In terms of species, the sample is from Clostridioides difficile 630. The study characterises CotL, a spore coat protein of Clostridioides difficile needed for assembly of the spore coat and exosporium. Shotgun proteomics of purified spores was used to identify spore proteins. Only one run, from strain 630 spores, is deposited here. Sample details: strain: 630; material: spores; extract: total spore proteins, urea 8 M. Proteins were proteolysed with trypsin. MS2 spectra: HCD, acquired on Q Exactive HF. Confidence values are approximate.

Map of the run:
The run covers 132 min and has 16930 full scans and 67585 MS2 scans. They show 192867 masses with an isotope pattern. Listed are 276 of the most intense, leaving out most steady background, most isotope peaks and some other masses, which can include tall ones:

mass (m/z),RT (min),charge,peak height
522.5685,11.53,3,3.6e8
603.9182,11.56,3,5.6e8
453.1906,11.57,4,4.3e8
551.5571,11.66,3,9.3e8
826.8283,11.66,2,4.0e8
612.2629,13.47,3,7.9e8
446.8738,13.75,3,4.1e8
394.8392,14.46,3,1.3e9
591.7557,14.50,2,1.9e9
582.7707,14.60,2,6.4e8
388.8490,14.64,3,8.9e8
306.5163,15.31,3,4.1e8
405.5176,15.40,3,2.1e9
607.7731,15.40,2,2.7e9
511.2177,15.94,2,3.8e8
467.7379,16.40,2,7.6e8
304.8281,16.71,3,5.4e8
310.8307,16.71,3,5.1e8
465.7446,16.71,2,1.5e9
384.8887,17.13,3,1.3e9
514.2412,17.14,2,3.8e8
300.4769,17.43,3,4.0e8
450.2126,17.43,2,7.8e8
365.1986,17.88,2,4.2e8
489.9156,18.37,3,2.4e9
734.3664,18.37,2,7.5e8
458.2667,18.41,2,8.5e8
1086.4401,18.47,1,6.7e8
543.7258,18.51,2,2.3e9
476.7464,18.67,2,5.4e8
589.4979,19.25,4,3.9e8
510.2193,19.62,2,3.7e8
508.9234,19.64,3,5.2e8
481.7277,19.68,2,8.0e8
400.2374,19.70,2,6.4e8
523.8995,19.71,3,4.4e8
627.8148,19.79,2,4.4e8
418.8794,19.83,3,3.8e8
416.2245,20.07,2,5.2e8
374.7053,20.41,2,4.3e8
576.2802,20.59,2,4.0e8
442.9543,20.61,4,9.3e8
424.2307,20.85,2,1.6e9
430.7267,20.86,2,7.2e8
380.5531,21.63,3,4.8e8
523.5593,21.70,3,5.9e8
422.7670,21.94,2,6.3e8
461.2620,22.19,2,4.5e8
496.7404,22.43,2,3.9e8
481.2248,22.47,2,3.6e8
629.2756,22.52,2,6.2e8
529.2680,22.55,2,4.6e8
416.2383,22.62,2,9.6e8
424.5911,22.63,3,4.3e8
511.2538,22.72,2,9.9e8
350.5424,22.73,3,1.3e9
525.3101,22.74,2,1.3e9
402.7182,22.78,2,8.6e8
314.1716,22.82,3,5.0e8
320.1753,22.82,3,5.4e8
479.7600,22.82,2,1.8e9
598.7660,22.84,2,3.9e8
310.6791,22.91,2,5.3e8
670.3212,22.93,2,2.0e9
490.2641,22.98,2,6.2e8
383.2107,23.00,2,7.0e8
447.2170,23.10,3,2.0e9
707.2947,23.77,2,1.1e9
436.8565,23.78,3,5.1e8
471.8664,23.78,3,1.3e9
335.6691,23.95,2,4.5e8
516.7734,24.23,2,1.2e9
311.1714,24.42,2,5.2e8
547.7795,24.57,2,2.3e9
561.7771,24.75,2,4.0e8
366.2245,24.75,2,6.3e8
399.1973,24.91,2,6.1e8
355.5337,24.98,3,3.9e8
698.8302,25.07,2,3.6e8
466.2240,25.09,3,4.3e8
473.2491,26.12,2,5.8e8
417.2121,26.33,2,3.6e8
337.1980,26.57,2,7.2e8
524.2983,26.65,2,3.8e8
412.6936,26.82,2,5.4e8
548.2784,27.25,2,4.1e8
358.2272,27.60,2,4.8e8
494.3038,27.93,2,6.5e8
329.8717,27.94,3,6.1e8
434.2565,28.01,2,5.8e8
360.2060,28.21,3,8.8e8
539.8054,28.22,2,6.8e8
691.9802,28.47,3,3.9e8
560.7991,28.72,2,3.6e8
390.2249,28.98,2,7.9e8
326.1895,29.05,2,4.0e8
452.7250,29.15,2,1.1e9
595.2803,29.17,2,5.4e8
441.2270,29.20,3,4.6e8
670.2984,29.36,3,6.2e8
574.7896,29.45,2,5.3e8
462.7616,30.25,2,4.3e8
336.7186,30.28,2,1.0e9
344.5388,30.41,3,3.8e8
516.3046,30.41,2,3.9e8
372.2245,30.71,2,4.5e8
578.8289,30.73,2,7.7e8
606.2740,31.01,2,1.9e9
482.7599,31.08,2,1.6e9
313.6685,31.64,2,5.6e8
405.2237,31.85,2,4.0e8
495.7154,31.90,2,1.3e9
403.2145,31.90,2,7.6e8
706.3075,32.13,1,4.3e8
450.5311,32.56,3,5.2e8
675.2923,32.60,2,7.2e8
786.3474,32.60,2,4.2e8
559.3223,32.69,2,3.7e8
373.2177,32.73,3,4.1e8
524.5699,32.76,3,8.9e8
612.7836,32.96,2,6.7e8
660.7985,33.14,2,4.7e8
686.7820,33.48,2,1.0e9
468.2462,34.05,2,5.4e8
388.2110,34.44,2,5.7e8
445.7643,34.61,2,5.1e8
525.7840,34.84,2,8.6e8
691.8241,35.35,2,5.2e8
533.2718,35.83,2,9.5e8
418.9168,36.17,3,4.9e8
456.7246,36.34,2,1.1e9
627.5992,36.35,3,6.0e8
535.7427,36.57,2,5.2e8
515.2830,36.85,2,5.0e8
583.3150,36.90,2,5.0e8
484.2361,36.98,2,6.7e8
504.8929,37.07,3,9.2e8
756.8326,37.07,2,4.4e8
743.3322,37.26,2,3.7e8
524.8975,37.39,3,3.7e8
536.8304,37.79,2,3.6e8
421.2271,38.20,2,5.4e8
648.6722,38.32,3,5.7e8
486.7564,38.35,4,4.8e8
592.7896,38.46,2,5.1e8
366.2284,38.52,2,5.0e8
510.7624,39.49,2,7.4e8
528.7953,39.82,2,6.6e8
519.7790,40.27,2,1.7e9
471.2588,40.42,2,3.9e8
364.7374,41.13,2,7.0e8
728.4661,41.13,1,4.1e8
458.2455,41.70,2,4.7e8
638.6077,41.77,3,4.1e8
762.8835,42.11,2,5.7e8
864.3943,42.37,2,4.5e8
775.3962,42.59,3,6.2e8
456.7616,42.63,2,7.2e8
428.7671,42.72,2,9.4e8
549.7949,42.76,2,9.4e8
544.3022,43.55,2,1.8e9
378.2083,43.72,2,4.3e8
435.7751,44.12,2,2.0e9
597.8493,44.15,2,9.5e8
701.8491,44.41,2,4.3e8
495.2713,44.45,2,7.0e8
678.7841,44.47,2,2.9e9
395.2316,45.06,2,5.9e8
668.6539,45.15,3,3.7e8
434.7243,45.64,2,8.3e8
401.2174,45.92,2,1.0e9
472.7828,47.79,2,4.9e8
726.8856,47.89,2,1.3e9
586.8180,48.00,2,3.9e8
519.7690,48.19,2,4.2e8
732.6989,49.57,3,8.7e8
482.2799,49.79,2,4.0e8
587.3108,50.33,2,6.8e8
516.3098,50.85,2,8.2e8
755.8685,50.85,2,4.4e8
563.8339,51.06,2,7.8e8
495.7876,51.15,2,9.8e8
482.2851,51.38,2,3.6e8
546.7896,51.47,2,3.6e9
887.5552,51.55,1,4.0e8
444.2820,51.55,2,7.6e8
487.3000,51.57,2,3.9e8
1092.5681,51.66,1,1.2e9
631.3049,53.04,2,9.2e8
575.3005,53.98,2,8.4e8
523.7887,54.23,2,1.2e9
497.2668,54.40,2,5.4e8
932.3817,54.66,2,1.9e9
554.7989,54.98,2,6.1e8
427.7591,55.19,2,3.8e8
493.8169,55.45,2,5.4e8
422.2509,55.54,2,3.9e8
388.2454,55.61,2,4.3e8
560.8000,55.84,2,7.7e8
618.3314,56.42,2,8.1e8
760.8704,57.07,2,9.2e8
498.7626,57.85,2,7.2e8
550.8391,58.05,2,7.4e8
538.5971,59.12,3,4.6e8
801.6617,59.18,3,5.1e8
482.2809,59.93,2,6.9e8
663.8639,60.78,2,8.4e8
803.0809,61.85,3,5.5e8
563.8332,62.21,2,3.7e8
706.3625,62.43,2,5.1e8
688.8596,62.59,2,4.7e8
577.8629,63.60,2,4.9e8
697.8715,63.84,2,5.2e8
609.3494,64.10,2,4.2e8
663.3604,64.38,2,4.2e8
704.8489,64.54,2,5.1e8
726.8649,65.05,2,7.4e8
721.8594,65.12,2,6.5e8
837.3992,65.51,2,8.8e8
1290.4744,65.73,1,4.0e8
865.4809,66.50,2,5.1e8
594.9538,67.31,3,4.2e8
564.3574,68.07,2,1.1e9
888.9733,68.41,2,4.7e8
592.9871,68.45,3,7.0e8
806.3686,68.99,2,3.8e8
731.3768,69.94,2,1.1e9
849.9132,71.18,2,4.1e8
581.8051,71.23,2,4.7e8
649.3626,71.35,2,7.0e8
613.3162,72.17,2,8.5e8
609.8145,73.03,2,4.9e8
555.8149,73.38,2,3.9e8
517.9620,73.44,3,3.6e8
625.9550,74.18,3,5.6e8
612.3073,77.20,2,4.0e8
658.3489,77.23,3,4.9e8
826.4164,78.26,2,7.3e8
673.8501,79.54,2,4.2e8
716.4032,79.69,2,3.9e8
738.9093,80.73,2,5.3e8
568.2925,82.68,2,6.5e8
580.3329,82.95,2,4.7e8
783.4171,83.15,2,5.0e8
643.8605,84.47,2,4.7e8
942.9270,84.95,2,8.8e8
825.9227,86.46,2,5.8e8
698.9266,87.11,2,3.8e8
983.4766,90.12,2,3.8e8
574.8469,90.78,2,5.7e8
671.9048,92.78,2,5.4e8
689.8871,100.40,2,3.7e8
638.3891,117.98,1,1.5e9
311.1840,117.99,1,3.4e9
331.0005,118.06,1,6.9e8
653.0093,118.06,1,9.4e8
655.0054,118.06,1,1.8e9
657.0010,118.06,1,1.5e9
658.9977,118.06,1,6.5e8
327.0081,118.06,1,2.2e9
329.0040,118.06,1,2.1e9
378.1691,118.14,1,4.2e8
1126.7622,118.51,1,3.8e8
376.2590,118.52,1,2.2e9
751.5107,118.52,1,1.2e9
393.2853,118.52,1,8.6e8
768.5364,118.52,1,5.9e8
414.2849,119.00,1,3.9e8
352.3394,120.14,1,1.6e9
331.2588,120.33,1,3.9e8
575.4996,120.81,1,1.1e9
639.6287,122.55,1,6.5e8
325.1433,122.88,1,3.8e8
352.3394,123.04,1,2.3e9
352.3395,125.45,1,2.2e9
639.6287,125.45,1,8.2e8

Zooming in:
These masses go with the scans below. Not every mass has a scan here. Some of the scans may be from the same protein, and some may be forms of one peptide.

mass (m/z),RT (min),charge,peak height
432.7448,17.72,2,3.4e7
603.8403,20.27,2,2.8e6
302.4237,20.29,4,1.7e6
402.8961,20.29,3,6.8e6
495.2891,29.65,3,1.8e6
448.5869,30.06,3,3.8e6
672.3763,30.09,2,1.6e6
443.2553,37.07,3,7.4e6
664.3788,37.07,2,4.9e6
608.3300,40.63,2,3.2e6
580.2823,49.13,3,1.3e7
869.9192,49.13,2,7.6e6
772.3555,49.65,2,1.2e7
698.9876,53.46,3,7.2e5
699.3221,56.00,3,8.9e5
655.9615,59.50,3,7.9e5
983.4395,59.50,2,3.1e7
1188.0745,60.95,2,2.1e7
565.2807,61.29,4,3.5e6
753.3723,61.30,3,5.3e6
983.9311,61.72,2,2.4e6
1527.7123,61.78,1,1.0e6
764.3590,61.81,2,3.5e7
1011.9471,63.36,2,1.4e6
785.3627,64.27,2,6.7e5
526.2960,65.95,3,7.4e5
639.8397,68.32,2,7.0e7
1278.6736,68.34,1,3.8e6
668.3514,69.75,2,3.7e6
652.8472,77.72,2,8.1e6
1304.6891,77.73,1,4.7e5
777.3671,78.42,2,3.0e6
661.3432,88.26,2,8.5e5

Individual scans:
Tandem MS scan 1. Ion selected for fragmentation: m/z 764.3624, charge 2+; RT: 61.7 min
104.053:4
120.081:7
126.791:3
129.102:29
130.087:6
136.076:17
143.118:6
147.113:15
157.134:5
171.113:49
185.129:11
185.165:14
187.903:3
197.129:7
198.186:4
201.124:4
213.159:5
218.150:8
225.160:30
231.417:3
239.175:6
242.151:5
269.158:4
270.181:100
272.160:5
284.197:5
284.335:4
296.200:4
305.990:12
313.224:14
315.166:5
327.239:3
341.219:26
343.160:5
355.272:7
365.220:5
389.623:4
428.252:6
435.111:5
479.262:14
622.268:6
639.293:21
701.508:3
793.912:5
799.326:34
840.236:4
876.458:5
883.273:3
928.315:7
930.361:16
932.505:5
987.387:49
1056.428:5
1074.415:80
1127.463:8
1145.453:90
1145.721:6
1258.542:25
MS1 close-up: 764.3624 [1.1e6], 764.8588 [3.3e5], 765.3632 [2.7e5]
Best candidate: IGVIASGMC[+57.0215]C[+57.0215]NFAK
Chance of being right: 0.99
Alternative assignments: none close
Peaks accounted for: imm(M) at 104.053, imm(F) at 120.081, y1-H2O+ at 129.102, y1-NH3+ at 130.087, a2+ at 143.118, y1+ at 147.113, internal IA-CO at 157.134, b2+ at 171.113, internal IA at 185.129, internal VI-CO at 185.165, y2-NH3+ at 201.124, internal VI at 213.159, y2+ at 218.150, b3+ at 270.181, internal IAS at 272.160, internal VIA at 284.197, internal GVIA at 341.219, y3+ at 365.220, internal C[+57.0215]C[+57.0215]N at 435.111, y4+ at 479.262, y5-NH3+ at 622.268, y5+ at 639.293, y6+ at 799.326, y7+ at 930.361, y8+ at 987.387, y9+ at 1074.415, y10+ at 1145.453, y11+ at 1258.542

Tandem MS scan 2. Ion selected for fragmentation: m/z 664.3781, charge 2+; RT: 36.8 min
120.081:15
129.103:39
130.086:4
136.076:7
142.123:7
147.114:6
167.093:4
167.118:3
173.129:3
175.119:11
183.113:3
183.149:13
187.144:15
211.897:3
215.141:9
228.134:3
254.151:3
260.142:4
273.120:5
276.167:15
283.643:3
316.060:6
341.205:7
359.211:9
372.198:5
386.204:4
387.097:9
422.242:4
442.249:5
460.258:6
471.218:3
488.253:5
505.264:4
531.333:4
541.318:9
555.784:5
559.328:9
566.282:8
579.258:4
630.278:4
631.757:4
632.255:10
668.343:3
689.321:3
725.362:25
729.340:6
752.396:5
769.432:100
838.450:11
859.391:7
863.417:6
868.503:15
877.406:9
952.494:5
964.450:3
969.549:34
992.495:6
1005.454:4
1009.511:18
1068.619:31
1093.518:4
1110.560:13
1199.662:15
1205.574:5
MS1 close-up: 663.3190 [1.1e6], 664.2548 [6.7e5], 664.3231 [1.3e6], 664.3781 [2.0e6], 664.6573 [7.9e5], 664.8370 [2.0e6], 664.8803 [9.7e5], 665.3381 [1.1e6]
Best candidate: KMVTVPANAQIR
Chance of being right: 0.99
Alternative assignments: none close
Peaks accounted for: y1+ at 175.119, b2+ at 260.142, b3-H2O+ at 341.205, b3+ at 359.211, b4-H2O+ at 442.249, b4+ at 460.258, a5+ at 531.333, b5-H2O+ at 541.318, b5+ at 559.328, y7+ at 769.432, y8+ at 868.503, y9+ at 969.549, y10+ at 1068.619, y11+ at 1199.662

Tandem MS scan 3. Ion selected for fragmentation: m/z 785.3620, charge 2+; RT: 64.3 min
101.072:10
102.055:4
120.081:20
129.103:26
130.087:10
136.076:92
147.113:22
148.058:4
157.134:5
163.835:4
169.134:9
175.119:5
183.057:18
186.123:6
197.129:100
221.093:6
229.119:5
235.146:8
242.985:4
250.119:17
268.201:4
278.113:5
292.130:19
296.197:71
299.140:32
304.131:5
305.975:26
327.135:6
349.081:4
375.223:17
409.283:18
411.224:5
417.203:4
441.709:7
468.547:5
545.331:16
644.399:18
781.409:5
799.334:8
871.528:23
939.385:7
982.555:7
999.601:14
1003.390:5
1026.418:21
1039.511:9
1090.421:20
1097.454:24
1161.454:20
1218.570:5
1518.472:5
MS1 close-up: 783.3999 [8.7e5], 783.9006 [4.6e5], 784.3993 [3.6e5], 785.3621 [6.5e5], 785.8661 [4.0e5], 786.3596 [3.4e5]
Best candidate: [+26.0157]-IGVIASGM[+15.9949]C[+57.0215]C[+57.0215]NFAK
Chance of being right: 0.85
Alternative assignments: none close
Peaks accounted for: imm(F) at 120.081, y1-H2O+ at 129.103, y1-NH3+ at 130.087, y1+ at 147.113, a2+ at 169.134, b2+ at 197.129, a3+ at 268.201, b3+ at 296.197, b4+ at 409.283, y6+ at 799.334, y8-CH4SO+ at 939.385, y8+ at 1003.390, y9-CH4SO+ at 1026.418, y9+ at 1090.421, y10-CH4SO+ at 1097.454, y10+ at 1161.454

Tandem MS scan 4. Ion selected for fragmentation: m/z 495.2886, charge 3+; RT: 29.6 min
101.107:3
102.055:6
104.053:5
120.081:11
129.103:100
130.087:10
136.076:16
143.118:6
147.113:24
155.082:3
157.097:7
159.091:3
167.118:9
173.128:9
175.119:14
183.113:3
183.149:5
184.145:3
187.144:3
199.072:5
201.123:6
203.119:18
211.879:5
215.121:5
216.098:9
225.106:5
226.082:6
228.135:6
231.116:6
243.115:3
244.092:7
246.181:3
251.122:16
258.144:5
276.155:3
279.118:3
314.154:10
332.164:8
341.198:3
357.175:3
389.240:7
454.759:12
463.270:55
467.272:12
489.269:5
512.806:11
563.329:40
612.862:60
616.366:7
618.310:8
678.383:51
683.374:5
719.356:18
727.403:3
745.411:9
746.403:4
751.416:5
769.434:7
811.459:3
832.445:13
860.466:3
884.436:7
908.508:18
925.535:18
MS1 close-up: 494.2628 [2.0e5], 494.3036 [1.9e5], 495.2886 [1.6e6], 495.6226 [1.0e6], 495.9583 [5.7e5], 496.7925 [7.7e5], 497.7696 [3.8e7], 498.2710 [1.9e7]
Best candidate: KMVTVPANAQIRR
Chance of being right: 0.99
Alternative assignments: none close
Peaks accounted for: a1+ at 101.107, imm(M) at 104.053, y1+ at 175.119, b2-NH3+ at 243.115, internal MVT-H2O at 314.154, internal MVT at 332.164, b3-H2O+ at 341.198, y8-NH3++ at 454.759, y8++ at 463.270, y9++ at 512.806, y10++ at 563.329, y11++ at 612.862, y12++ at 678.383, y7-NH3+ at 811.459, y8-NH3+ at 908.508, y8+ at 925.535

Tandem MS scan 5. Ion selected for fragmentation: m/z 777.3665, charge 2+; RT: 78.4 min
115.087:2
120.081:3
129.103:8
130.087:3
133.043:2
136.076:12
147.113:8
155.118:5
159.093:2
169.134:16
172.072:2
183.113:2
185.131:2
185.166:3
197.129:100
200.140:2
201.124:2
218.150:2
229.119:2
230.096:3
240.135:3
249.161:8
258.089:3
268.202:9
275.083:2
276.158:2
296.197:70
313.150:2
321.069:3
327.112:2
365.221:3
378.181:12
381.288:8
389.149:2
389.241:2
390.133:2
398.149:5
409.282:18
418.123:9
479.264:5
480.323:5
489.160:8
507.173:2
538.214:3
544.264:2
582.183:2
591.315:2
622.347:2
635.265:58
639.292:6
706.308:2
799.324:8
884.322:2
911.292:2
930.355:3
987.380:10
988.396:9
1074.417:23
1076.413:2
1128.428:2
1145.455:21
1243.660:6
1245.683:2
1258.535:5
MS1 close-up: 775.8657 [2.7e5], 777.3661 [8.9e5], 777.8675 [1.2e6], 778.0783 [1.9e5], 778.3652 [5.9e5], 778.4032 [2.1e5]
Compared with scan 3, the neutral mass is about 15.99 Da lighter. The peaks in common include that scan's b2+, b3+, b4+, y1+ and y6+. Moved by the same mass: that scan's y8+ to 987.380, y9+ to 1074.417, y10+ to 1145.455.
Best candidate: [+26.0157]-IGVIASGMC[+57.0215]C[+57.0215]NFAK
Chance of being right: 0.90
Alternative assignments: none close
Peaks accounted for: imm(F) at 120.081, y1-H2O+ at 129.103, y1-NH3+ at 130.087, imm(C(cam)) at 133.043, y1+ at 147.113, a2+ at 169.134, b2+ at 197.129, y2-H2O+ at 200.140, y2-NH3+ at 201.124, y2+ at 218.150, a3+ at 268.202, internal C[+57.0215]N at 275.083, b3+ at 296.197, internal C[+57.0215]C[+57.0215] at 321.069, y3+ at 365.221, a4+ at 381.288, b4+ at 409.282, y4+ at 479.264, b5+ at 480.323, internal C[+57.0215]C[+57.0215]NF at 582.183, y5+ at 639.292, y6+ at 799.324, y7+ at 930.355, y8+ at 987.380, y9+ at 1074.417, y10-NH3+ at 1128.428, y10+ at 1145.455, y11+ at 1258.535

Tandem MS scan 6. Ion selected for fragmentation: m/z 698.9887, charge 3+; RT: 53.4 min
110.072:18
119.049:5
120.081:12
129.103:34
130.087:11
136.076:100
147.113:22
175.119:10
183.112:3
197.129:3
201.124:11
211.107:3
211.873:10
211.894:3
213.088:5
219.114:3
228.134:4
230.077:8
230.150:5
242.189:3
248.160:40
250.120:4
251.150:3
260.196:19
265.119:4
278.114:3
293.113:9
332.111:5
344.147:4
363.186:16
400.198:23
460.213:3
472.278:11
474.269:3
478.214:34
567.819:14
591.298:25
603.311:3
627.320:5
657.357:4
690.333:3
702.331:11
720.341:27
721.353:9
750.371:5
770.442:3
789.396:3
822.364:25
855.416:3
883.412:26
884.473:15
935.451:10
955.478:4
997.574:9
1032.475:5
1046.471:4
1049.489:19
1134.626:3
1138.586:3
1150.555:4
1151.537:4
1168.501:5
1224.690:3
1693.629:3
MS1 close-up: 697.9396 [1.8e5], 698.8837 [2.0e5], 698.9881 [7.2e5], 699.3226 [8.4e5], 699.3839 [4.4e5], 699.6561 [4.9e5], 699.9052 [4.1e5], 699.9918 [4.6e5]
Best candidate: KFSNETDLNYYEIN[+0.9840]DTK
Chance of being right: 0.99
Alternative assignments: none close
Peaks accounted for: imm(F) at 120.081, y1-H2O+ at 129.103, y1-NH3+ at 130.087, imm(Y) at 136.076, y1+ at 147.113, internal LN at 228.134, y2-H2O+ at 230.150, y2+ at 248.160, internal NY-CO at 250.120, internal YE-CO at 265.119, internal NY at 278.114, internal YE at 293.113, internal N[+0.9840]DT at 332.111, internal IN[+0.9840]D at 344.147, y3+ at 363.186, y4+ at 478.214, y5+ at 591.298, y6-H2O+ at 702.331, y6+ at 720.341, b7+ at 822.364, y7+ at 883.412, b8+ at 935.451, y8+ at 1046.471, b9+ at 1049.489

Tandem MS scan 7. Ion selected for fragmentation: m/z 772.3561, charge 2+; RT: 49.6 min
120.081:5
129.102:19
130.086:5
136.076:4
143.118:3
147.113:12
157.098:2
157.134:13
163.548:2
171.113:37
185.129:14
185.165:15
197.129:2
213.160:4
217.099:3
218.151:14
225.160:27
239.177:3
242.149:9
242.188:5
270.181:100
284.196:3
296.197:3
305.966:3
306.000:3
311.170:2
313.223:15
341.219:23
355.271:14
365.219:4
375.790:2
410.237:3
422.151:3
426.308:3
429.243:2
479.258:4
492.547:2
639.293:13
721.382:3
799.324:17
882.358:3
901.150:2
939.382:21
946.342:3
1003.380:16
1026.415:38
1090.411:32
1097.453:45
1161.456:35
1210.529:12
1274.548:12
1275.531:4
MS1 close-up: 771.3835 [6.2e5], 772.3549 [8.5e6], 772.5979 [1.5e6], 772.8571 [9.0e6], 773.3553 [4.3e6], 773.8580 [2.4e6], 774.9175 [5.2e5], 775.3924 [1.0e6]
Relative to scan 1, this peptide measures about 15.99 Da heavier. Shared peaks include scan 1's b2+, b3+, y1+, y2+, y3+, y4+, y5+ and y6+. Moved by the same mass: that scan's y8+ to 1003.380, y9+ to 1090.411, y10+ to 1161.456.
Best candidate: IGVIASGM[+15.9949]C[+57.0215]C[+57.0215]NFAK
Chance of being right: 0.99
Alternative assignments: none close
Peaks accounted for: imm(F) at 120.081, y1-H2O+ at 129.102, y1-NH3+ at 130.086, a2+ at 143.118, y1+ at 147.113, internal GV at 157.098, internal IA-CO at 157.134, b2+ at 171.113, internal IA at 185.129, internal VI-CO at 185.165, internal VI at 213.160, y2+ at 218.151, a3+ at 242.188, b3+ at 270.181, internal VIA at 284.196, internal GVIA at 341.219, y3+ at 365.219, internal C[+57.0215]NF at 422.151, y4+ at 479.258, y5+ at 639.293, y6+ at 799.324, y7-CH4SO+ at 882.358, y8-CH4SO+ at 939.382, y8+ at 1003.380, y9-CH4SO+ at 1026.415, y9+ at 1090.411, y10-CH4SO+ at 1097.453, y10+ at 1161.456, y11-CH4SO+ at 1210.529

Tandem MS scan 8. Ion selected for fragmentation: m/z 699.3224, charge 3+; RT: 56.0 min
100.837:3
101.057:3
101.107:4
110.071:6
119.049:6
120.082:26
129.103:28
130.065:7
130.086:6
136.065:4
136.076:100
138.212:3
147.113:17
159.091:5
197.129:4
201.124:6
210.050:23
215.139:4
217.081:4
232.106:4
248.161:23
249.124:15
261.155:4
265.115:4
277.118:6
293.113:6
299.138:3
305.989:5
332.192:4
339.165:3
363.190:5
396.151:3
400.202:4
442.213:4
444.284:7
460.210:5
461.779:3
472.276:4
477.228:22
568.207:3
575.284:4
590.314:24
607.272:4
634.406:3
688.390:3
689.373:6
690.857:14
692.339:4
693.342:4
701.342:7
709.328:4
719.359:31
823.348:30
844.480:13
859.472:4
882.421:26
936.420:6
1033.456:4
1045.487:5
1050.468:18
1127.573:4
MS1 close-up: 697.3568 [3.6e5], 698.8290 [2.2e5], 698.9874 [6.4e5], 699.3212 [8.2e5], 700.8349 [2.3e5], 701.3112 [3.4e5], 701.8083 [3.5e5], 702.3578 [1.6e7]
Best candidate: KFSN[+0.9840]ETDLNYYEINDTK isolated at M+1
Chance of being right: 0.90
Alternative assignments: none close
Peaks accounted for: a1+ at 101.107, imm(F) at 120.082, y1-H2O+ at 129.103, y1-NH3+ at 130.086, imm(Y) at 136.076, y1+ at 147.113, internal TD at 217.081, y2+ at 248.161, internal YE at 293.113, y3+ at 363.190, y4-NH3+ at 460.210, y4+ at 477.228, y5+ at 590.314, b5+ at 607.272, y6-H2O+ at 701.342, y6+ at 719.359, b7+ at 823.348, y7+ at 882.421, b8+ at 936.420, b9-NH3+ at 1033.456, y8+ at 1045.487, b9+ at 1050.468

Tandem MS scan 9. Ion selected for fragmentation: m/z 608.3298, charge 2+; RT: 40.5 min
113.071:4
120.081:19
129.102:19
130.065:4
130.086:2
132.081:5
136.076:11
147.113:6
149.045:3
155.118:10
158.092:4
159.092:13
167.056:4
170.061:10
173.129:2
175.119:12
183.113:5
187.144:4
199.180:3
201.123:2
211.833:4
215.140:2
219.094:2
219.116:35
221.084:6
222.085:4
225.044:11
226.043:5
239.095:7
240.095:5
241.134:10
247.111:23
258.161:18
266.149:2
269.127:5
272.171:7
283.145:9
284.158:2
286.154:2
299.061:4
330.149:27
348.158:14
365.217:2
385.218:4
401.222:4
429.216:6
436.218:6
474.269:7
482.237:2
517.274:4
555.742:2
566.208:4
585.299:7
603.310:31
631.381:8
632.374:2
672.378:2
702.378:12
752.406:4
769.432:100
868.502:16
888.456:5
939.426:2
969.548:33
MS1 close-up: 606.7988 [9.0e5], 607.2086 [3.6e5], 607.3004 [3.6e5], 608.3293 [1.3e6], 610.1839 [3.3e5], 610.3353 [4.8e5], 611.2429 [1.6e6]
Relative to scan 2, this peptide measures about 112.10 Da lighter. Shared peaks include that scan's y1+, y7+, y8+ and y9+. Moved by the same mass: that scan's b3+ to 247.111 (b2+ here), b4+ to 348.158 (b3+ here).
Best candidate: M[+15.9949]VTVPANAQIR
Chance of being right: 0.99
Alternative assignments: none close
Peaks accounted for: y1-NH3+ at 158.092, internal VT-CO at 173.129, y1+ at 175.119, b2-CH4SO+ at 183.113, internal VT at 201.123, a2+ at 219.116, b2+ at 247.111, b3-H2O+ at 330.149, b3+ at 348.158, y7++ at 385.218, b4-H2O+ at 429.216, internal PANAQ at 482.237, y6+ at 672.378, y7-NH3+ at 752.406, y7+ at 769.432, y8+ at 868.502, y9+ at 969.548

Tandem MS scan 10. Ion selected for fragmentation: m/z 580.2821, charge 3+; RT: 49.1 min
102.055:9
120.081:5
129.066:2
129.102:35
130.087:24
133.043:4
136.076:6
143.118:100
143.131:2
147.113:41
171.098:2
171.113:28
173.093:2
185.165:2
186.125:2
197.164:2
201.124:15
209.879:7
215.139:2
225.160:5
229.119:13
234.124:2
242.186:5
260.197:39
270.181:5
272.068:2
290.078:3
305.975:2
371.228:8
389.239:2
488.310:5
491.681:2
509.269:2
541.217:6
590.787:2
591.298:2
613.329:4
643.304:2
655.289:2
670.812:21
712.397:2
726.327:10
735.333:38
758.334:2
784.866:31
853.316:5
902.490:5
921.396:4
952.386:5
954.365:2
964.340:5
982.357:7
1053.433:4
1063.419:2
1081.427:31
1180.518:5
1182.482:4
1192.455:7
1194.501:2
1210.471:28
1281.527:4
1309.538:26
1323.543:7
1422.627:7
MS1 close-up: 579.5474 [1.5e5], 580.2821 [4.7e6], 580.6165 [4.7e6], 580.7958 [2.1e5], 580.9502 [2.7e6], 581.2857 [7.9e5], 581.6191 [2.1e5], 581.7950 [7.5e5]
Best candidate: GLVEC[+57.0215]YDREEVEIK
Chance of being right: 0.99
Alternative assignments: none close
Peaks accounted for: imm(E) at 102.055, y1-H2O+ at 129.102, y1-NH3+ at 130.087, imm(C(cam)) at 133.043, imm(Y) at 136.076, a2+ at 143.118, y1+ at 147.113, b2+ at 171.113, internal VE-CO at 201.124, internal VE at 229.119, a3+ at 242.186, y2+ at 260.197, b3+ at 270.181, internal EC[+57.0215]-H2O at 272.068, internal EC[+57.0215] at 290.078, y3-H2O+ at 371.228, y3+ at 389.239, y4+ at 488.310, y8++ at 509.269, y9++ at 590.787, y10++ at 670.812, y11-H2O++ at 726.327, y11++ at 735.333, y12++ at 784.866, y7+ at 902.490

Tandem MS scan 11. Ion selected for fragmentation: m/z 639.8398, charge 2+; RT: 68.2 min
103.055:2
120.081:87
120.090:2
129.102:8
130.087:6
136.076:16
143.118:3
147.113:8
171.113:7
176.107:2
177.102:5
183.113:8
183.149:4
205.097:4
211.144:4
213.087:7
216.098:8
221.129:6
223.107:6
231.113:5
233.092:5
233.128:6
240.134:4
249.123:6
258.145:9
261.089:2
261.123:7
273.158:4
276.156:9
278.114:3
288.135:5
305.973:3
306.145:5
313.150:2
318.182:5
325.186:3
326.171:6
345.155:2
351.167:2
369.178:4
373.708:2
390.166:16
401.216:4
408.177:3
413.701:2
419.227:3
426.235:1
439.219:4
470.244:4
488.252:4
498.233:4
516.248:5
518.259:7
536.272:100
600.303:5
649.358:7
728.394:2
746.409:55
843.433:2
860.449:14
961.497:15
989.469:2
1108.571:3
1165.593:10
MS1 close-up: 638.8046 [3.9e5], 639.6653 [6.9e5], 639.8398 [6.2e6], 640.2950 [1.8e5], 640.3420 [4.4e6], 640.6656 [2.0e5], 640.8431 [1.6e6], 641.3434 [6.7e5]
Best candidate: LGFTNPLPYEK
Chance of being right: 0.99
Alternative assignments: none close
Peaks accounted for: imm(F) at 120.081, y1-H2O+ at 129.102, y1-NH3+ at 130.087, imm(Y) at 136.076, a2+ at 143.118, y1+ at 147.113, b2+ at 171.113, internal GF-CO at 177.102, internal PL-CO at 183.149, internal GF at 205.097, internal PL at 211.144, internal TN at 216.098, internal FT-CO at 221.129, internal FT-H2O at 231.113, internal PY-CO at 233.128, internal FT at 249.123, y2-H2O+ at 258.145, internal PY at 261.123, y2+ at 276.156, internal GFT-H2O at 288.135, internal GFT at 306.145, internal TNP at 313.150, b3+ at 318.182, y5++ at 325.186, y6++ at 373.708, internal PYE at 390.166, b4-H2O+ at 401.216, b4+ at 419.227, internal TNPL at 426.235, y3+ at 439.219, b5-NH3+ at 516.248, y4-H2O+ at 518.259, y4+ at 536.272, internal PLPYE at 600.303, y5+ at 649.358, y6-H2O+ at 728.394, y6+ at 746.409, y7-NH3+ at 843.433, y7+ at 860.449, y8+ at 961.497, y9+ at 1108.571, y10+ at 1165.593

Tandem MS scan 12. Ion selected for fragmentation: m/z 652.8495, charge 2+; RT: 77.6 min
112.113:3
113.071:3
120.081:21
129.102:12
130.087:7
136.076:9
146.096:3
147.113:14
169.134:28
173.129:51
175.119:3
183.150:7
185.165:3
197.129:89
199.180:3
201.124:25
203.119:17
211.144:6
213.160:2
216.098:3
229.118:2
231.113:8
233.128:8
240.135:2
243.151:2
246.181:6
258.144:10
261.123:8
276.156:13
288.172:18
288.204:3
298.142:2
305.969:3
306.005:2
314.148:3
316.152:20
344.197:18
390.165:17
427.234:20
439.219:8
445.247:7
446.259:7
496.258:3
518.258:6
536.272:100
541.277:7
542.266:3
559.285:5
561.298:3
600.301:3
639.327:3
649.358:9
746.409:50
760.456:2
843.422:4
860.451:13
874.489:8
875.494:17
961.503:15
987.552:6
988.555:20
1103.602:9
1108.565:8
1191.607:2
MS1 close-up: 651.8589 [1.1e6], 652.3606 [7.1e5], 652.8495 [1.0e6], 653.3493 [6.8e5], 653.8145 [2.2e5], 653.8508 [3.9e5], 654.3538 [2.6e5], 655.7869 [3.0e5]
Relative to scan 11, this peptide measures about 26.02 Da heavier. Shared peaks include scan 11's y2+, y3+, y4+, y5+, y6+, y7+, y8+ and y9+. Moved by the same mass: that scan's b2+ to 197.129, b3+ to 344.197, b4+ to 445.247.
Best candidate: [+26.0157]-LGFTNPLPYEK
Chance of being right: 0.85
Alternative assignments: none close
Peaks accounted for: a1+ at 112.113, imm(F) at 120.081, y1-H2O+ at 129.102, y1-NH3+ at 130.087, imm(Y) at 136.076, y1+ at 147.113, a2+ at 169.134, internal PL-CO at 183.150, b2+ at 197.129, internal PL at 211.144, internal TN at 216.098, internal PY-CO at 233.128, y2-H2O+ at 258.144, internal PY at 261.123, y2+ at 276.156, b3+ at 344.197, internal PYE at 390.165, b4-H2O+ at 427.234, y3+ at 439.219, b4+ at 445.247, y4-H2O+ at 518.258, y4+ at 536.272, b5-H2O+ at 541.277, b5-NH3+ at 542.266, b5+ at 559.285, internal PLPYE at 600.301, y5+ at 649.358, y6+ at 746.409, y7-NH3+ at 843.422, y7+ at 860.451, y8+ at 961.503, y9+ at 1108.565

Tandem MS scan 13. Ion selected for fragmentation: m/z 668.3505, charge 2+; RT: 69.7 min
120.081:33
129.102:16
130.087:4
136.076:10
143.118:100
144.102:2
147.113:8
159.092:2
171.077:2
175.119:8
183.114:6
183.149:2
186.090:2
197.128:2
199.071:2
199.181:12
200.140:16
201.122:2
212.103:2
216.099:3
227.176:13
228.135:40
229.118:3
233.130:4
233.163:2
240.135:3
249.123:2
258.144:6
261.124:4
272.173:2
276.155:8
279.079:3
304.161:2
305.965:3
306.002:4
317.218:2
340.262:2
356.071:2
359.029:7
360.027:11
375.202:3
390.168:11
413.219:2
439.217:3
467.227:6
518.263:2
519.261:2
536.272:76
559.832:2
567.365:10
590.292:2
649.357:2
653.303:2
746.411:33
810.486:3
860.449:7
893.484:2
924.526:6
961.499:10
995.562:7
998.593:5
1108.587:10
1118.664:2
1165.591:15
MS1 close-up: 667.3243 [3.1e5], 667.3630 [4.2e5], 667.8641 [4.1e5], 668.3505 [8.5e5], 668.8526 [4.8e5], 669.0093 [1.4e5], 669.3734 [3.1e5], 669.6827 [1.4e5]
Relative to scan 11, this peptide measures about 57.02 Da heavier. Recurring here: scan 11's y2+, y3+, y4+, y5+, y6+, y7+, y8+ and y10+. Shifted by that mass: scan 11's b2+ to 228.135, b3+ to 375.202.
Best candidate: [+57.0215]-LGFTNPLPYEK
Chance of being right: 0.85
Alternative assignments: none close
Peaks accounted for: imm(F) at 120.081, y1-H2O+ at 129.102, y1-NH3+ at 130.087, imm(Y) at 136.076, a1+ at 143.118, y1+ at 147.113, a2+ at 200.140, internal NP at 212.103, internal TN at 216.099, b2+ at 228.135, internal PY-CO at 233.130, internal FT at 249.123, y2-H2O+ at 258.144, internal PY at 261.124, y2+ at 276.155, b3+ at 375.202, internal PYE at 390.168, y3+ at 439.217, y4-H2O+ at 518.263, y4+ at 536.272, b5+ at 590.292, y5+ at 649.357, y6+ at 746.411, y7+ at 860.449, y8+ at 961.499, y10+ at 1165.591

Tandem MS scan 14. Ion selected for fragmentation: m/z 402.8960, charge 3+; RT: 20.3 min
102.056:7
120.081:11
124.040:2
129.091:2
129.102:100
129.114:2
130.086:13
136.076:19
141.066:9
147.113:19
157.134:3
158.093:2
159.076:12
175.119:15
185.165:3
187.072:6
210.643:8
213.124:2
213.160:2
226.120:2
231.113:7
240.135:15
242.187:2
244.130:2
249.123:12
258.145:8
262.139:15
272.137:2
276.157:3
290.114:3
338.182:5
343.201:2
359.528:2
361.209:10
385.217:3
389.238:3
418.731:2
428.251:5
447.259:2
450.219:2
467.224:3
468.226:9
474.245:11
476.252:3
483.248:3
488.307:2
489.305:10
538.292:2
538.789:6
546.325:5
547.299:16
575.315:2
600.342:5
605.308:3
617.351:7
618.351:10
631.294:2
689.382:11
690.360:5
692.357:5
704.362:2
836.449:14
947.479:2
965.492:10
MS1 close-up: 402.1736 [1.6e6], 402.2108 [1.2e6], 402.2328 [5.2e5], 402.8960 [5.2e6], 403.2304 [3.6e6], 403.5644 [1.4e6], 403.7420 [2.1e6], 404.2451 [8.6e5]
Best candidate: IKEFAEKVDK
Chance of being right: 0.99
Alternative assignments: none close
Peaks accounted for: imm(E) at 102.056, imm(F) at 120.081, y1-H2O+ at 129.102, y1-NH3+ at 130.086, y1+ at 147.113, b2+ at 242.187, y2-H2O+ at 244.130, y2+ at 262.139, y3-H2O+ at 343.201, y3+ at 361.209, y7++ at 418.731, internal AEKV at 428.251, y8-H2O++ at 474.245, internal KEFA at 476.252, y8++ at 483.248, y4+ at 489.305, y9-H2O++ at 538.292, y9-NH3++ at 538.789, y9++ at 547.299, y5-H2O+ at 600.342, y5+ at 618.351, y6+ at 689.382, y7+ at 836.449, y8-H2O+ at 947.479, y8+ at 965.492

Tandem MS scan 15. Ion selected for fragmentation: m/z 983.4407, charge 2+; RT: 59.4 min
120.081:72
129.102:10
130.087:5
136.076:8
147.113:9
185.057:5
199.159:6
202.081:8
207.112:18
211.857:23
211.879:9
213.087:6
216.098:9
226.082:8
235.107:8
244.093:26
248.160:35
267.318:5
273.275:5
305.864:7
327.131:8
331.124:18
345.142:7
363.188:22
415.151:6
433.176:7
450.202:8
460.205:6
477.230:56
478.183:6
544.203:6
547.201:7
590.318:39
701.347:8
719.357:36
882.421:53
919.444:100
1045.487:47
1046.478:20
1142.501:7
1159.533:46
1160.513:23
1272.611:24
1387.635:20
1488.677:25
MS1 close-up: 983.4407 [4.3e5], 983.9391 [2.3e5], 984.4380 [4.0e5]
Against scan 6, the neutral mass is about 129.08 Da lighter. The peaks in common include that scan's y1+, y2+ and y3+.
Best candidate: FSNETDLNYYEINDTK
Chance of being right: 0.99
Alternative assignments: none close
Peaks accounted for: imm(F) at 120.081, y1-H2O+ at 129.102, y1-NH3+ at 130.087, imm(Y) at 136.076, y1+ at 147.113, internal SN at 202.081, a2+ at 207.112, internal NE-CO at 216.098, internal NE-H2O at 226.082, b2+ at 235.107, internal NE at 244.093, y2+ at 248.160, internal YY at 327.131, internal SNE at 331.124, internal NET at 345.142, y3+ at 363.188, y4-NH3+ at 460.205, y4+ at 477.230, y5+ at 590.318, y6-H2O+ at 701.347, y6+ at 719.357, y7+ at 882.421, y8+ at 1045.487, y9-NH3+ at 1142.501, y9+ at 1159.533, y10+ at 1272.611, y11+ at 1387.635, y12+ at 1488.677

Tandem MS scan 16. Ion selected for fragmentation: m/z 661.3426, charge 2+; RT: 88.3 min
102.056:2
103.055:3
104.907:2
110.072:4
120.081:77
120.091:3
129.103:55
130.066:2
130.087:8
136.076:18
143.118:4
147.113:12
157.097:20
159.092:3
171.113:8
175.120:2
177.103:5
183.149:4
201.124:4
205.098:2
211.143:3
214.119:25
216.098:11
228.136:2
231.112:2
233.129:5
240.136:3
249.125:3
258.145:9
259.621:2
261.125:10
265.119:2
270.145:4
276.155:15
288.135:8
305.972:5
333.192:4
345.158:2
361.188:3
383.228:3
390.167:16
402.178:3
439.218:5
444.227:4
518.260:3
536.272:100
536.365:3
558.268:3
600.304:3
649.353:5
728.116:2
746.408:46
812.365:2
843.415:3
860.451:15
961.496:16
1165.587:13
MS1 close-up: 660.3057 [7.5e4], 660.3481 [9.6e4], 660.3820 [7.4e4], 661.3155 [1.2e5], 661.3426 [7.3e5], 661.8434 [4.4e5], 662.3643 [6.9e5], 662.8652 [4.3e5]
Relative to scan 13, this peptide measures about 14.02 Da lighter. Shared peaks include that scan's y2+, y3+, y4+, y5+, y6+, y7+, y8+ and y10+. Shifted by that mass: that scan's b2+ to 214.119, b3+ to 361.188.
Best candidate: [+43.0058]-LGFTNPLPYEK
Chance of being right: 0.90
Alternative assignments: none close
Peaks accounted for: imm(E) at 102.056, imm(F) at 120.081, a1+ at 129.103, y1-NH3+ at 130.087, imm(Y) at 136.076, y1+ at 147.113, b1+ at 157.097, internal GF-CO at 177.103, internal PL-CO at 183.149, internal GF at 205.098, internal PL at 211.143, b2+ at 214.119, internal TN at 216.098, internal FT-H2O at 231.112, internal PY-CO at 233.129, internal FT at 249.125, y2-H2O+ at 258.145, internal PY at 261.125, y2+ at 276.155, a3+ at 333.192, b3+ at 361.188, internal PYE at 390.167, y3+ at 439.218, b4-H2O+ at 444.227, y4-H2O+ at 518.260, y4+ at 536.272, b5-H2O+ at 558.268, internal PLPYE at 600.304, y5+ at 649.353, y6+ at 746.408, y7+ at 860.451, y8+ at 961.496, y10+ at 1165.587

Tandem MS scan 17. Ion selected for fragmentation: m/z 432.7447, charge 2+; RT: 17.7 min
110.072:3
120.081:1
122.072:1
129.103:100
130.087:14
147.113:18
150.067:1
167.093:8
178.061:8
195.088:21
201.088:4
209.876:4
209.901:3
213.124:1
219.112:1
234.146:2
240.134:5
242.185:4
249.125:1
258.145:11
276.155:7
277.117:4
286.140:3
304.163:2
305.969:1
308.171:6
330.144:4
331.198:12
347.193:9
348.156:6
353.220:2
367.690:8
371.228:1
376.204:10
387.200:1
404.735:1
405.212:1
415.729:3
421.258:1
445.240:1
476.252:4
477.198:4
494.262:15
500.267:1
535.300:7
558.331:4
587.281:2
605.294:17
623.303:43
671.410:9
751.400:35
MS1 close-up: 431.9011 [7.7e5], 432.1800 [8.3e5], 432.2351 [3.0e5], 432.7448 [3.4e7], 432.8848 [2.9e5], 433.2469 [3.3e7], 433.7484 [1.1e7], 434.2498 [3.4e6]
Against scan 14, the neutral mass is about 342.19 Da lighter. Recurring here: that scan's b2+ and y1+. Shifted by that mass, divided by the ion's charge: scan 14's y5+ to 276.155 (y2+ here), y6+ to 347.193 (y3+ here), y7+ to 494.262 (y4+ here), y8+ to 623.303 (y5+ here), y9++ to 376.204 (y6++ here).
Best candidate: IKEFAEK
Chance of being right: 0.95
Alternative assignments: none close
Peaks accounted for: imm(F) at 120.081, y1-H2O+ at 129.103, y1-NH3+ at 130.087, y1+ at 147.113, internal AE at 201.088, internal FA at 219.112, b2+ at 242.185, internal EF-CO at 249.125, y2-H2O+ at 258.145, y2+ at 276.155, internal EF at 277.117, internal EFA-H2O at 330.144, y3+ at 347.193, internal EFA at 348.156, b3-H2O+ at 353.220, y6-NH3++ at 367.690, b3+ at 371.228, y6++ at 376.204, internal KEF-H2O at 387.200, internal KEF at 405.212, y4-H2O+ at 476.252, internal EFAE at 477.198, y4+ at 494.262, y5-H2O+ at 605.294, y5+ at 623.303, y6+ at 751.400
Likely also present: GHLLNPSK (2+), giving b2+ at 195.088, y2+ at 234.146, b3+ at 308.171, y3+ at 331.198, b4+ at 421.258, y4+ at 445.240, b5+ at 535.300, y6+ at 671.410

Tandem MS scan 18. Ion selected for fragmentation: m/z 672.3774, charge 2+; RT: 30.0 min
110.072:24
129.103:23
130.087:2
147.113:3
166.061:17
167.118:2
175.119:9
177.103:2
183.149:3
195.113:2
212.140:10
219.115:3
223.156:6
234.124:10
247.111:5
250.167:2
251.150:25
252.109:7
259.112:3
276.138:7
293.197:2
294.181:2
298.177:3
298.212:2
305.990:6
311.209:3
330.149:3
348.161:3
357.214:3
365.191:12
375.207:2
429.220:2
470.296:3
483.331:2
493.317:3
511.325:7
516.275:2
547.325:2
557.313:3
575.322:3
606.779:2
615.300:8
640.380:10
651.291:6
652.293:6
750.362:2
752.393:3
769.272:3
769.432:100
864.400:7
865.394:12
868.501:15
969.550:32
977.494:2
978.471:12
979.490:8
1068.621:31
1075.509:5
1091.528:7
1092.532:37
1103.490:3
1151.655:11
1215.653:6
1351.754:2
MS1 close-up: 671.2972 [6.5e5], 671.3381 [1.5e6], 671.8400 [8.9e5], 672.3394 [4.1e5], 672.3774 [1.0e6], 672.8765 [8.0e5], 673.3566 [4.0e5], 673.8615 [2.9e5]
Against scan 2, this peptide measures about 16.00 Da heavier. The peaks in common include scan 2's y1+, y7+, y8+, y9+ and y10+. Moved by the same mass: that scan's b2+ to 276.138, b3+ to 375.207, b5+ to 575.322, y11+ to 1215.653.
Best candidate: KM[+15.9949]VTVPANAQIR
Chance of being right: 0.99
Alternative assignments: none close
Peaks accounted for: y1+ at 175.119, b2-CH4SO+ at 212.140, b2-NH3+ at 259.112, b2+ at 276.138, internal TVP at 298.177, b3-CH4SO+ at 311.209, internal M[+15.9949]VT-H2O at 330.149, internal M[+15.9949]VT at 348.161, b3+ at 375.207, b5-CH4SO+ at 511.325, a5+ at 547.325, b5-H2O+ at 557.313, b5+ at 575.322, parent-CH4SO++ at 640.380, y7+ at 769.432, y8+ at 868.501, y9+ at 969.550, y10+ at 1068.621, y11-CH4SO+ at 1151.655, y11+ at 1215.653

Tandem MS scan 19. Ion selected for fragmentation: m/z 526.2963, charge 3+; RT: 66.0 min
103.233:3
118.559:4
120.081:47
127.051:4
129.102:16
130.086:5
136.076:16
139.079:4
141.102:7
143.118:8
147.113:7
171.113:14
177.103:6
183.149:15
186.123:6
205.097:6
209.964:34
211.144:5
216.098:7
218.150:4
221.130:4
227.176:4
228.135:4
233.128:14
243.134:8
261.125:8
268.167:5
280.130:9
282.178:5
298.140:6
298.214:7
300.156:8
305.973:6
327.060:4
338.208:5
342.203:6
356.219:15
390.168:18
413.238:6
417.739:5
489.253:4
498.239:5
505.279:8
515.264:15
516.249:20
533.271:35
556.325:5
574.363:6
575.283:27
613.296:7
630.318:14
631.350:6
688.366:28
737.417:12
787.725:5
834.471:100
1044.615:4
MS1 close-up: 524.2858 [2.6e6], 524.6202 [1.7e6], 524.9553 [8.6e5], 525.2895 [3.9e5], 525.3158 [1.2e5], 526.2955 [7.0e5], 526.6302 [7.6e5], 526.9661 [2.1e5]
Relative to scan 11, this peptide measures about 298.20 Da heavier. The peaks in common include scan 11's b2+ and y1+. Shifted by that mass: scan 11's y2+ to 574.363 (y4+ here), y3+ to 737.417 (y5+ here), y4+ to 834.471 (y6+ here), y6+ to 1044.615 (y8+ here).
Best candidate: LGFTNPLPYEK[+57.0215]IK
Chance of being right: 0.60
Alternative assignments: LGFTNPLPYE[+57.0215]KIK, 0.15
Positional isomers that this scan does not fully resolve.
Peaks accounted for (first sequence): imm(F) at 120.081, y1-H2O+ at 129.102, y1-NH3+ at 130.086, imm(Y) at 136.076, a2+ at 143.118, y1+ at 147.113, b2+ at 171.113, internal GF-CO at 177.103, internal PL-CO at 183.149, internal GF at 205.097, internal PL at 211.144, internal TN at 216.098, internal PY-CO at 233.128, internal PY at 261.125, internal PYE at 390.168, y6++ at 417.739, a5+ at 505.279, b5-H2O+ at 515.264, b5-NH3+ at 516.249, b5+ at 533.271, y4+ at 574.363, internal PYEK[+57.0215] at 575.283, b6-NH3+ at 613.296, b6+ at 630.318, internal PYEK[+57.0215]I at 688.366, y5+ at 737.417, y6+ at 834.471, y8+ at 1044.615

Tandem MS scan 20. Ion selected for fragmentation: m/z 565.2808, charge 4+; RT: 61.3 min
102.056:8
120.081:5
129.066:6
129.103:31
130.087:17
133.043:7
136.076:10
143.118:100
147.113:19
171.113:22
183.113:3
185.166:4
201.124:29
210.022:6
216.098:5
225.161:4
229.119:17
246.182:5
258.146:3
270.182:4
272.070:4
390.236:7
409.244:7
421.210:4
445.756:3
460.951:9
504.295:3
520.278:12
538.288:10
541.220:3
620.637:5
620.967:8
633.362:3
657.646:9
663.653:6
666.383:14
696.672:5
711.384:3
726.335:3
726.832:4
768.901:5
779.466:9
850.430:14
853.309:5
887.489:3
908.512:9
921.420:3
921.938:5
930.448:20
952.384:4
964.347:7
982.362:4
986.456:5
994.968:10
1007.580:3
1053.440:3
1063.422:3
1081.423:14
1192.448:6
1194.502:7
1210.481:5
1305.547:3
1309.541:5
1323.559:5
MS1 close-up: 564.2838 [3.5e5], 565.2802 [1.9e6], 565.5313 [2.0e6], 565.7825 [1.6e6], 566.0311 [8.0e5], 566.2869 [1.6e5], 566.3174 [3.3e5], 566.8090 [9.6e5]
Compared with scan 10, the neutral mass is about 519.27 Da heavier. Recurring here: scan 10's b2+, b3+ and y1+. Shifted by that mass, divided by the ion's charge: scan 10's y2+ to 779.466 (y6+ here), y3+ to 908.512 (y7+ here), y4+ to 1007.580 (y8+ here), y8++ to 768.901 (y12++ here), y9++ to 850.430 (y13++ here).
Best candidate: GLVEC[+57.0215]YDREEVEIKEYVK
Chance of being right: 0.99
Alternative assignments: none close
Peaks accounted for: imm(E) at 102.056, y1-H2O+ at 129.103, y1-NH3+ at 130.087, imm(C(cam)) at 133.043, imm(Y) at 136.076, a2+ at 143.118, y1+ at 147.113, b2+ at 171.113, internal VE-CO at 201.124, internal VE at 229.119, y2+ at 246.182, internal KE at 258.146, b3+ at 270.182, y6++ at 390.236, y3+ at 409.244, internal KEY at 421.210, y7-H2O++ at 445.756, y8++ at 504.295, y4-H2O+ at 520.278, y4+ at 538.288, y14+++ at 620.637, y14+++ isotope at 620.967, y15+++ at 663.653, y5+ at 666.383, y16+++ at 696.672, y11++ at 711.384, y12++ at 768.901, y6+ at 779.466, y13++ at 850.430, y7+ at 908.512, y14-NH3++ at 921.938, y14++ at 930.448, y15-NH3++ at 986.456, y15++ at 994.968, y8+ at 1007.580

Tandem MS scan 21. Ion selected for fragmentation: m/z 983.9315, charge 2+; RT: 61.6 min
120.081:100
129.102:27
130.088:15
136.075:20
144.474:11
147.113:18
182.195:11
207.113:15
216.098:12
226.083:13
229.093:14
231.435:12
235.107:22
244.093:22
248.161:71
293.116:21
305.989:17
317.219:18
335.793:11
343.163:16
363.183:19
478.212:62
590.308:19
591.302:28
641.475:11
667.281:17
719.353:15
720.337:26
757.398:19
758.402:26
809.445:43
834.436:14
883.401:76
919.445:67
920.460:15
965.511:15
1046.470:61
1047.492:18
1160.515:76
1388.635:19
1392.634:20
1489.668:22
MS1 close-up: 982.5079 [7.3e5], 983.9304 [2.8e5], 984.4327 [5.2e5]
Against scan 15, the neutral mass is about 0.98 Da heavier. Shared peaks include that scan's b2+, y1+, y2+ and y3+. Shifted by that mass: that scan's y4+ to 478.212, y5+ to 591.302, y6+ to 720.337, y7+ to 883.401, y8+ to 1046.470.
Best candidate: FSNETDLNYYEIN[+0.9840]DTK
Chance of being right: 0.99
Alternative assignments: none close
Peaks accounted for: imm(F) at 120.081, y1-H2O+ at 129.102, y1-NH3+ at 130.088, imm(Y) at 136.075, y1+ at 147.113, a2+ at 207.113, internal NE-CO at 216.098, internal NE-H2O at 226.083, b2+ at 235.107, internal NE at 244.093, y2+ at 248.161, internal YE at 293.116, internal DLN at 343.163, y3+ at 363.183, y4+ at 478.212, y5+ at 591.302, y6+ at 720.337, y7+ at 883.401, y8+ at 1046.470, y9+ at 1160.515, y11+ at 1388.635, b12+ at 1489.668

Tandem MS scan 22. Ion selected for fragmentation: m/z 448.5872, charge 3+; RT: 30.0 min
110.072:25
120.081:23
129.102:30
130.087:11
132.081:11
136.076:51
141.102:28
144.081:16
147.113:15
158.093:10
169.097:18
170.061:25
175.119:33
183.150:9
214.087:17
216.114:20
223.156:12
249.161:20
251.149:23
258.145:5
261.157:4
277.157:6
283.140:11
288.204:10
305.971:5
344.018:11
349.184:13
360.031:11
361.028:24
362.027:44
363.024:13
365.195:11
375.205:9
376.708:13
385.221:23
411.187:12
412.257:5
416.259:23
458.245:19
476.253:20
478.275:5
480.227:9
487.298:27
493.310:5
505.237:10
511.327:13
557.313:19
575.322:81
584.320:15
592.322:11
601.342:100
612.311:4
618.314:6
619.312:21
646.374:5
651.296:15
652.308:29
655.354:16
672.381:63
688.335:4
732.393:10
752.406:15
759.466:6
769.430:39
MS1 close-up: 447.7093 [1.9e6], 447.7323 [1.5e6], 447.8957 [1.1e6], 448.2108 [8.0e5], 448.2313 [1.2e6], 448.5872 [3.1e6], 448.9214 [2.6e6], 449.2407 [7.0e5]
The same neutral mass as scan 18, in a different charge state and at about the same time. The peaks in common include that scan's b3+, b5+, y1+ and y7+.
Best candidate: KM[+15.9949]VTVPANAQIR
Chance of being right: 0.99
Alternative assignments: none close
Peaks accounted for: internal PA-CO at 141.102, y1-NH3+ at 158.093, internal PA at 169.097, y1+ at 175.119, internal PAN at 283.140, y2+ at 288.204, b3+ at 375.205, y7-NH3++ at 376.708, y7++ at 385.221, b4-CH4SO+ at 412.257, y3+ at 416.259, b4-H2O+ at 458.245, b4+ at 476.253, y4+ at 487.298, b5-CH4SO+ at 511.327, b5-H2O+ at 557.313, b5+ at 575.322, y5-NH3+ at 584.320, y5+ at 601.342, b6-NH3+ at 655.354, b6+ at 672.381, y7-NH3+ at 752.406, y7+ at 769.430
Likely also present: IHNINVGNMSSR (3+), giving b2+ at 251.149, y3+ at 349.184, b3+ at 365.195, b4+ at 478.275, y4+ at 480.227, b5+ at 592.322

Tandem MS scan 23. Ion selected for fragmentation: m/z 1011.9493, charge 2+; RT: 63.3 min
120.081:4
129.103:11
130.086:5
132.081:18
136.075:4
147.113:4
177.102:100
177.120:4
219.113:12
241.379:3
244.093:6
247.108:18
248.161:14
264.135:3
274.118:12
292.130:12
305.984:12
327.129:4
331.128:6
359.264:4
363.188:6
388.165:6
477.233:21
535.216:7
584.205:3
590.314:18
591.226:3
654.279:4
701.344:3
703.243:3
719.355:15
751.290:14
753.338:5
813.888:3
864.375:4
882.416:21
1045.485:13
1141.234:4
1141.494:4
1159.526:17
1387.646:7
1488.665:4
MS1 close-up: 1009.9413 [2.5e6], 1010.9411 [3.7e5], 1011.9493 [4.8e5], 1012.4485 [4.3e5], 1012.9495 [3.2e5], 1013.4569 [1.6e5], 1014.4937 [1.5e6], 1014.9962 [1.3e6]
Relative to scan 15, this peptide measures about 57.02 Da heavier. Shared peaks include scan 15's y3+, y4+, y5+, y6+, y7+, y8+, y9+ and y11+. Shifted by that mass: scan 15's b2+ to 292.130.
Best candidate: [+57.0215]-FSNETDLNYYEINDTK
Chance of being right: 0.70
Alternative assignments: none close
Peaks accounted for: imm(F) at 120.081, y1-H2O+ at 129.103, y1-NH3+ at 130.086, imm(Y) at 136.075, y1+ at 147.113, a1+ at 177.102, internal NE at 244.093, y2+ at 248.161, a2+ at 264.135, b2-H2O+ at 274.118, b2+ at 292.130, internal SNE at 331.128, y3+ at 363.188, b3-H2O+ at 388.165, y4+ at 477.233, b4+ at 535.216, y5+ at 590.314, y6-H2O+ at 701.344, y6+ at 719.355, b6+ at 751.290, b7+ at 864.375, y7+ at 882.416, y8+ at 1045.485, y9+ at 1159.526, y11+ at 1387.646

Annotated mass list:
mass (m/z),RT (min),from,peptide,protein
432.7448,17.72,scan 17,IKEFAEK,iorA
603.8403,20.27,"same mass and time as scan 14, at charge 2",IKEFAEKVDK,iorA
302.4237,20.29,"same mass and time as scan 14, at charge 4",IKEFAEKVDK,iorA
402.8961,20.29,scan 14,IKEFAEKVDK,iorA
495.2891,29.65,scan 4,KMVTVPANAQIRR,iorA
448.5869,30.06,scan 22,KM[+15.9949]VTVPANAQIR,iorA
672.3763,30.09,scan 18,KM[+15.9949]VTVPANAQIR,iorA
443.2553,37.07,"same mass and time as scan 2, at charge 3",KMVTVPANAQIR,iorA
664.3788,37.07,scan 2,KMVTVPANAQIR,iorA
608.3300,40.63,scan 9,M[+15.9949]VTVPANAQIR,iorA
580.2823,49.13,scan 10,GLVEC[+57.0215]YDREEVEIK,iorA
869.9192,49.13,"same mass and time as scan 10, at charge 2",GLVEC[+57.0215]YDREEVEIK,iorA
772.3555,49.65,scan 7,IGVIASGM[+15.9949]C[+57.0215]C[+57.0215]NFAK,iorA
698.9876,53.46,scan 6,KFSNETDLNYYEIN[+0.9840]DTK,iorA
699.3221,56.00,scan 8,KFSN[+0.9840]ETDLNYYEINDTK isolated at M+1,iorA
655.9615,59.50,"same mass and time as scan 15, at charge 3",FSNETDLNYYEINDTK,iorA
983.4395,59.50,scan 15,FSNETDLNYYEINDTK,iorA
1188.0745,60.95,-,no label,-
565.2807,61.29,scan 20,GLVEC[+57.0215]YDREEVEIKEYVK,iorA
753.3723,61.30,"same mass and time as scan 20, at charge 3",GLVEC[+57.0215]YDREEVEIKEYVK,iorA
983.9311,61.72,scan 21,FSNETDLNYYEIN[+0.9840]DTK,iorA
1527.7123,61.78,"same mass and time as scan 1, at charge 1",IGVIASGMC[+57.0215]C[+57.0215]NFAK,iorA
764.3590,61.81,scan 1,IGVIASGMC[+57.0215]C[+57.0215]NFAK,iorA
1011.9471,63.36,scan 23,[+57.0215]-FSNETDLNYYEINDTK (uncertain),"iorA, if the peptide is right"
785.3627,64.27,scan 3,[+26.0157]-IGVIASGM[+15.9949]C[+57.0215]C[+57.0215]NFAK,iorA
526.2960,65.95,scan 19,LGFTNPLPYEK[+57.0215]IK (uncertain),"iorA, if the peptide is right"
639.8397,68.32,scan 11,LGFTNPLPYEK,iorA
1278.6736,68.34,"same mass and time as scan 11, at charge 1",LGFTNPLPYEK,iorA
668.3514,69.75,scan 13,[+57.0215]-LGFTNPLPYEK,iorA
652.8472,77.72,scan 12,[+26.0157]-LGFTNPLPYEK,iorA
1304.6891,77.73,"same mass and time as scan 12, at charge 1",[+26.0157]-LGFTNPLPYEK,iorA
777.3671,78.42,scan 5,[+26.0157]-IGVIASGMC[+57.0215]C[+57.0215]NFAK,iorA
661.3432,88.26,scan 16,[+43.0058]-LGFTNPLPYEK,iorA

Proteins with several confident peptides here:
- Scans 1, 2, 3, 4, 5, 6, 7, 8, 9, 10, 11, 12, 13, 14, 15, 16, 17, 18, 20, 21 and 22: 11 peptides of Indolepyruvate oxidoreductase subunit IorA (iorA, Q181W5). These scans cover residues 168-185, 189-201, 213-243 and 255-275 of its 595 residues. Scans 19 and 23 may belong here too.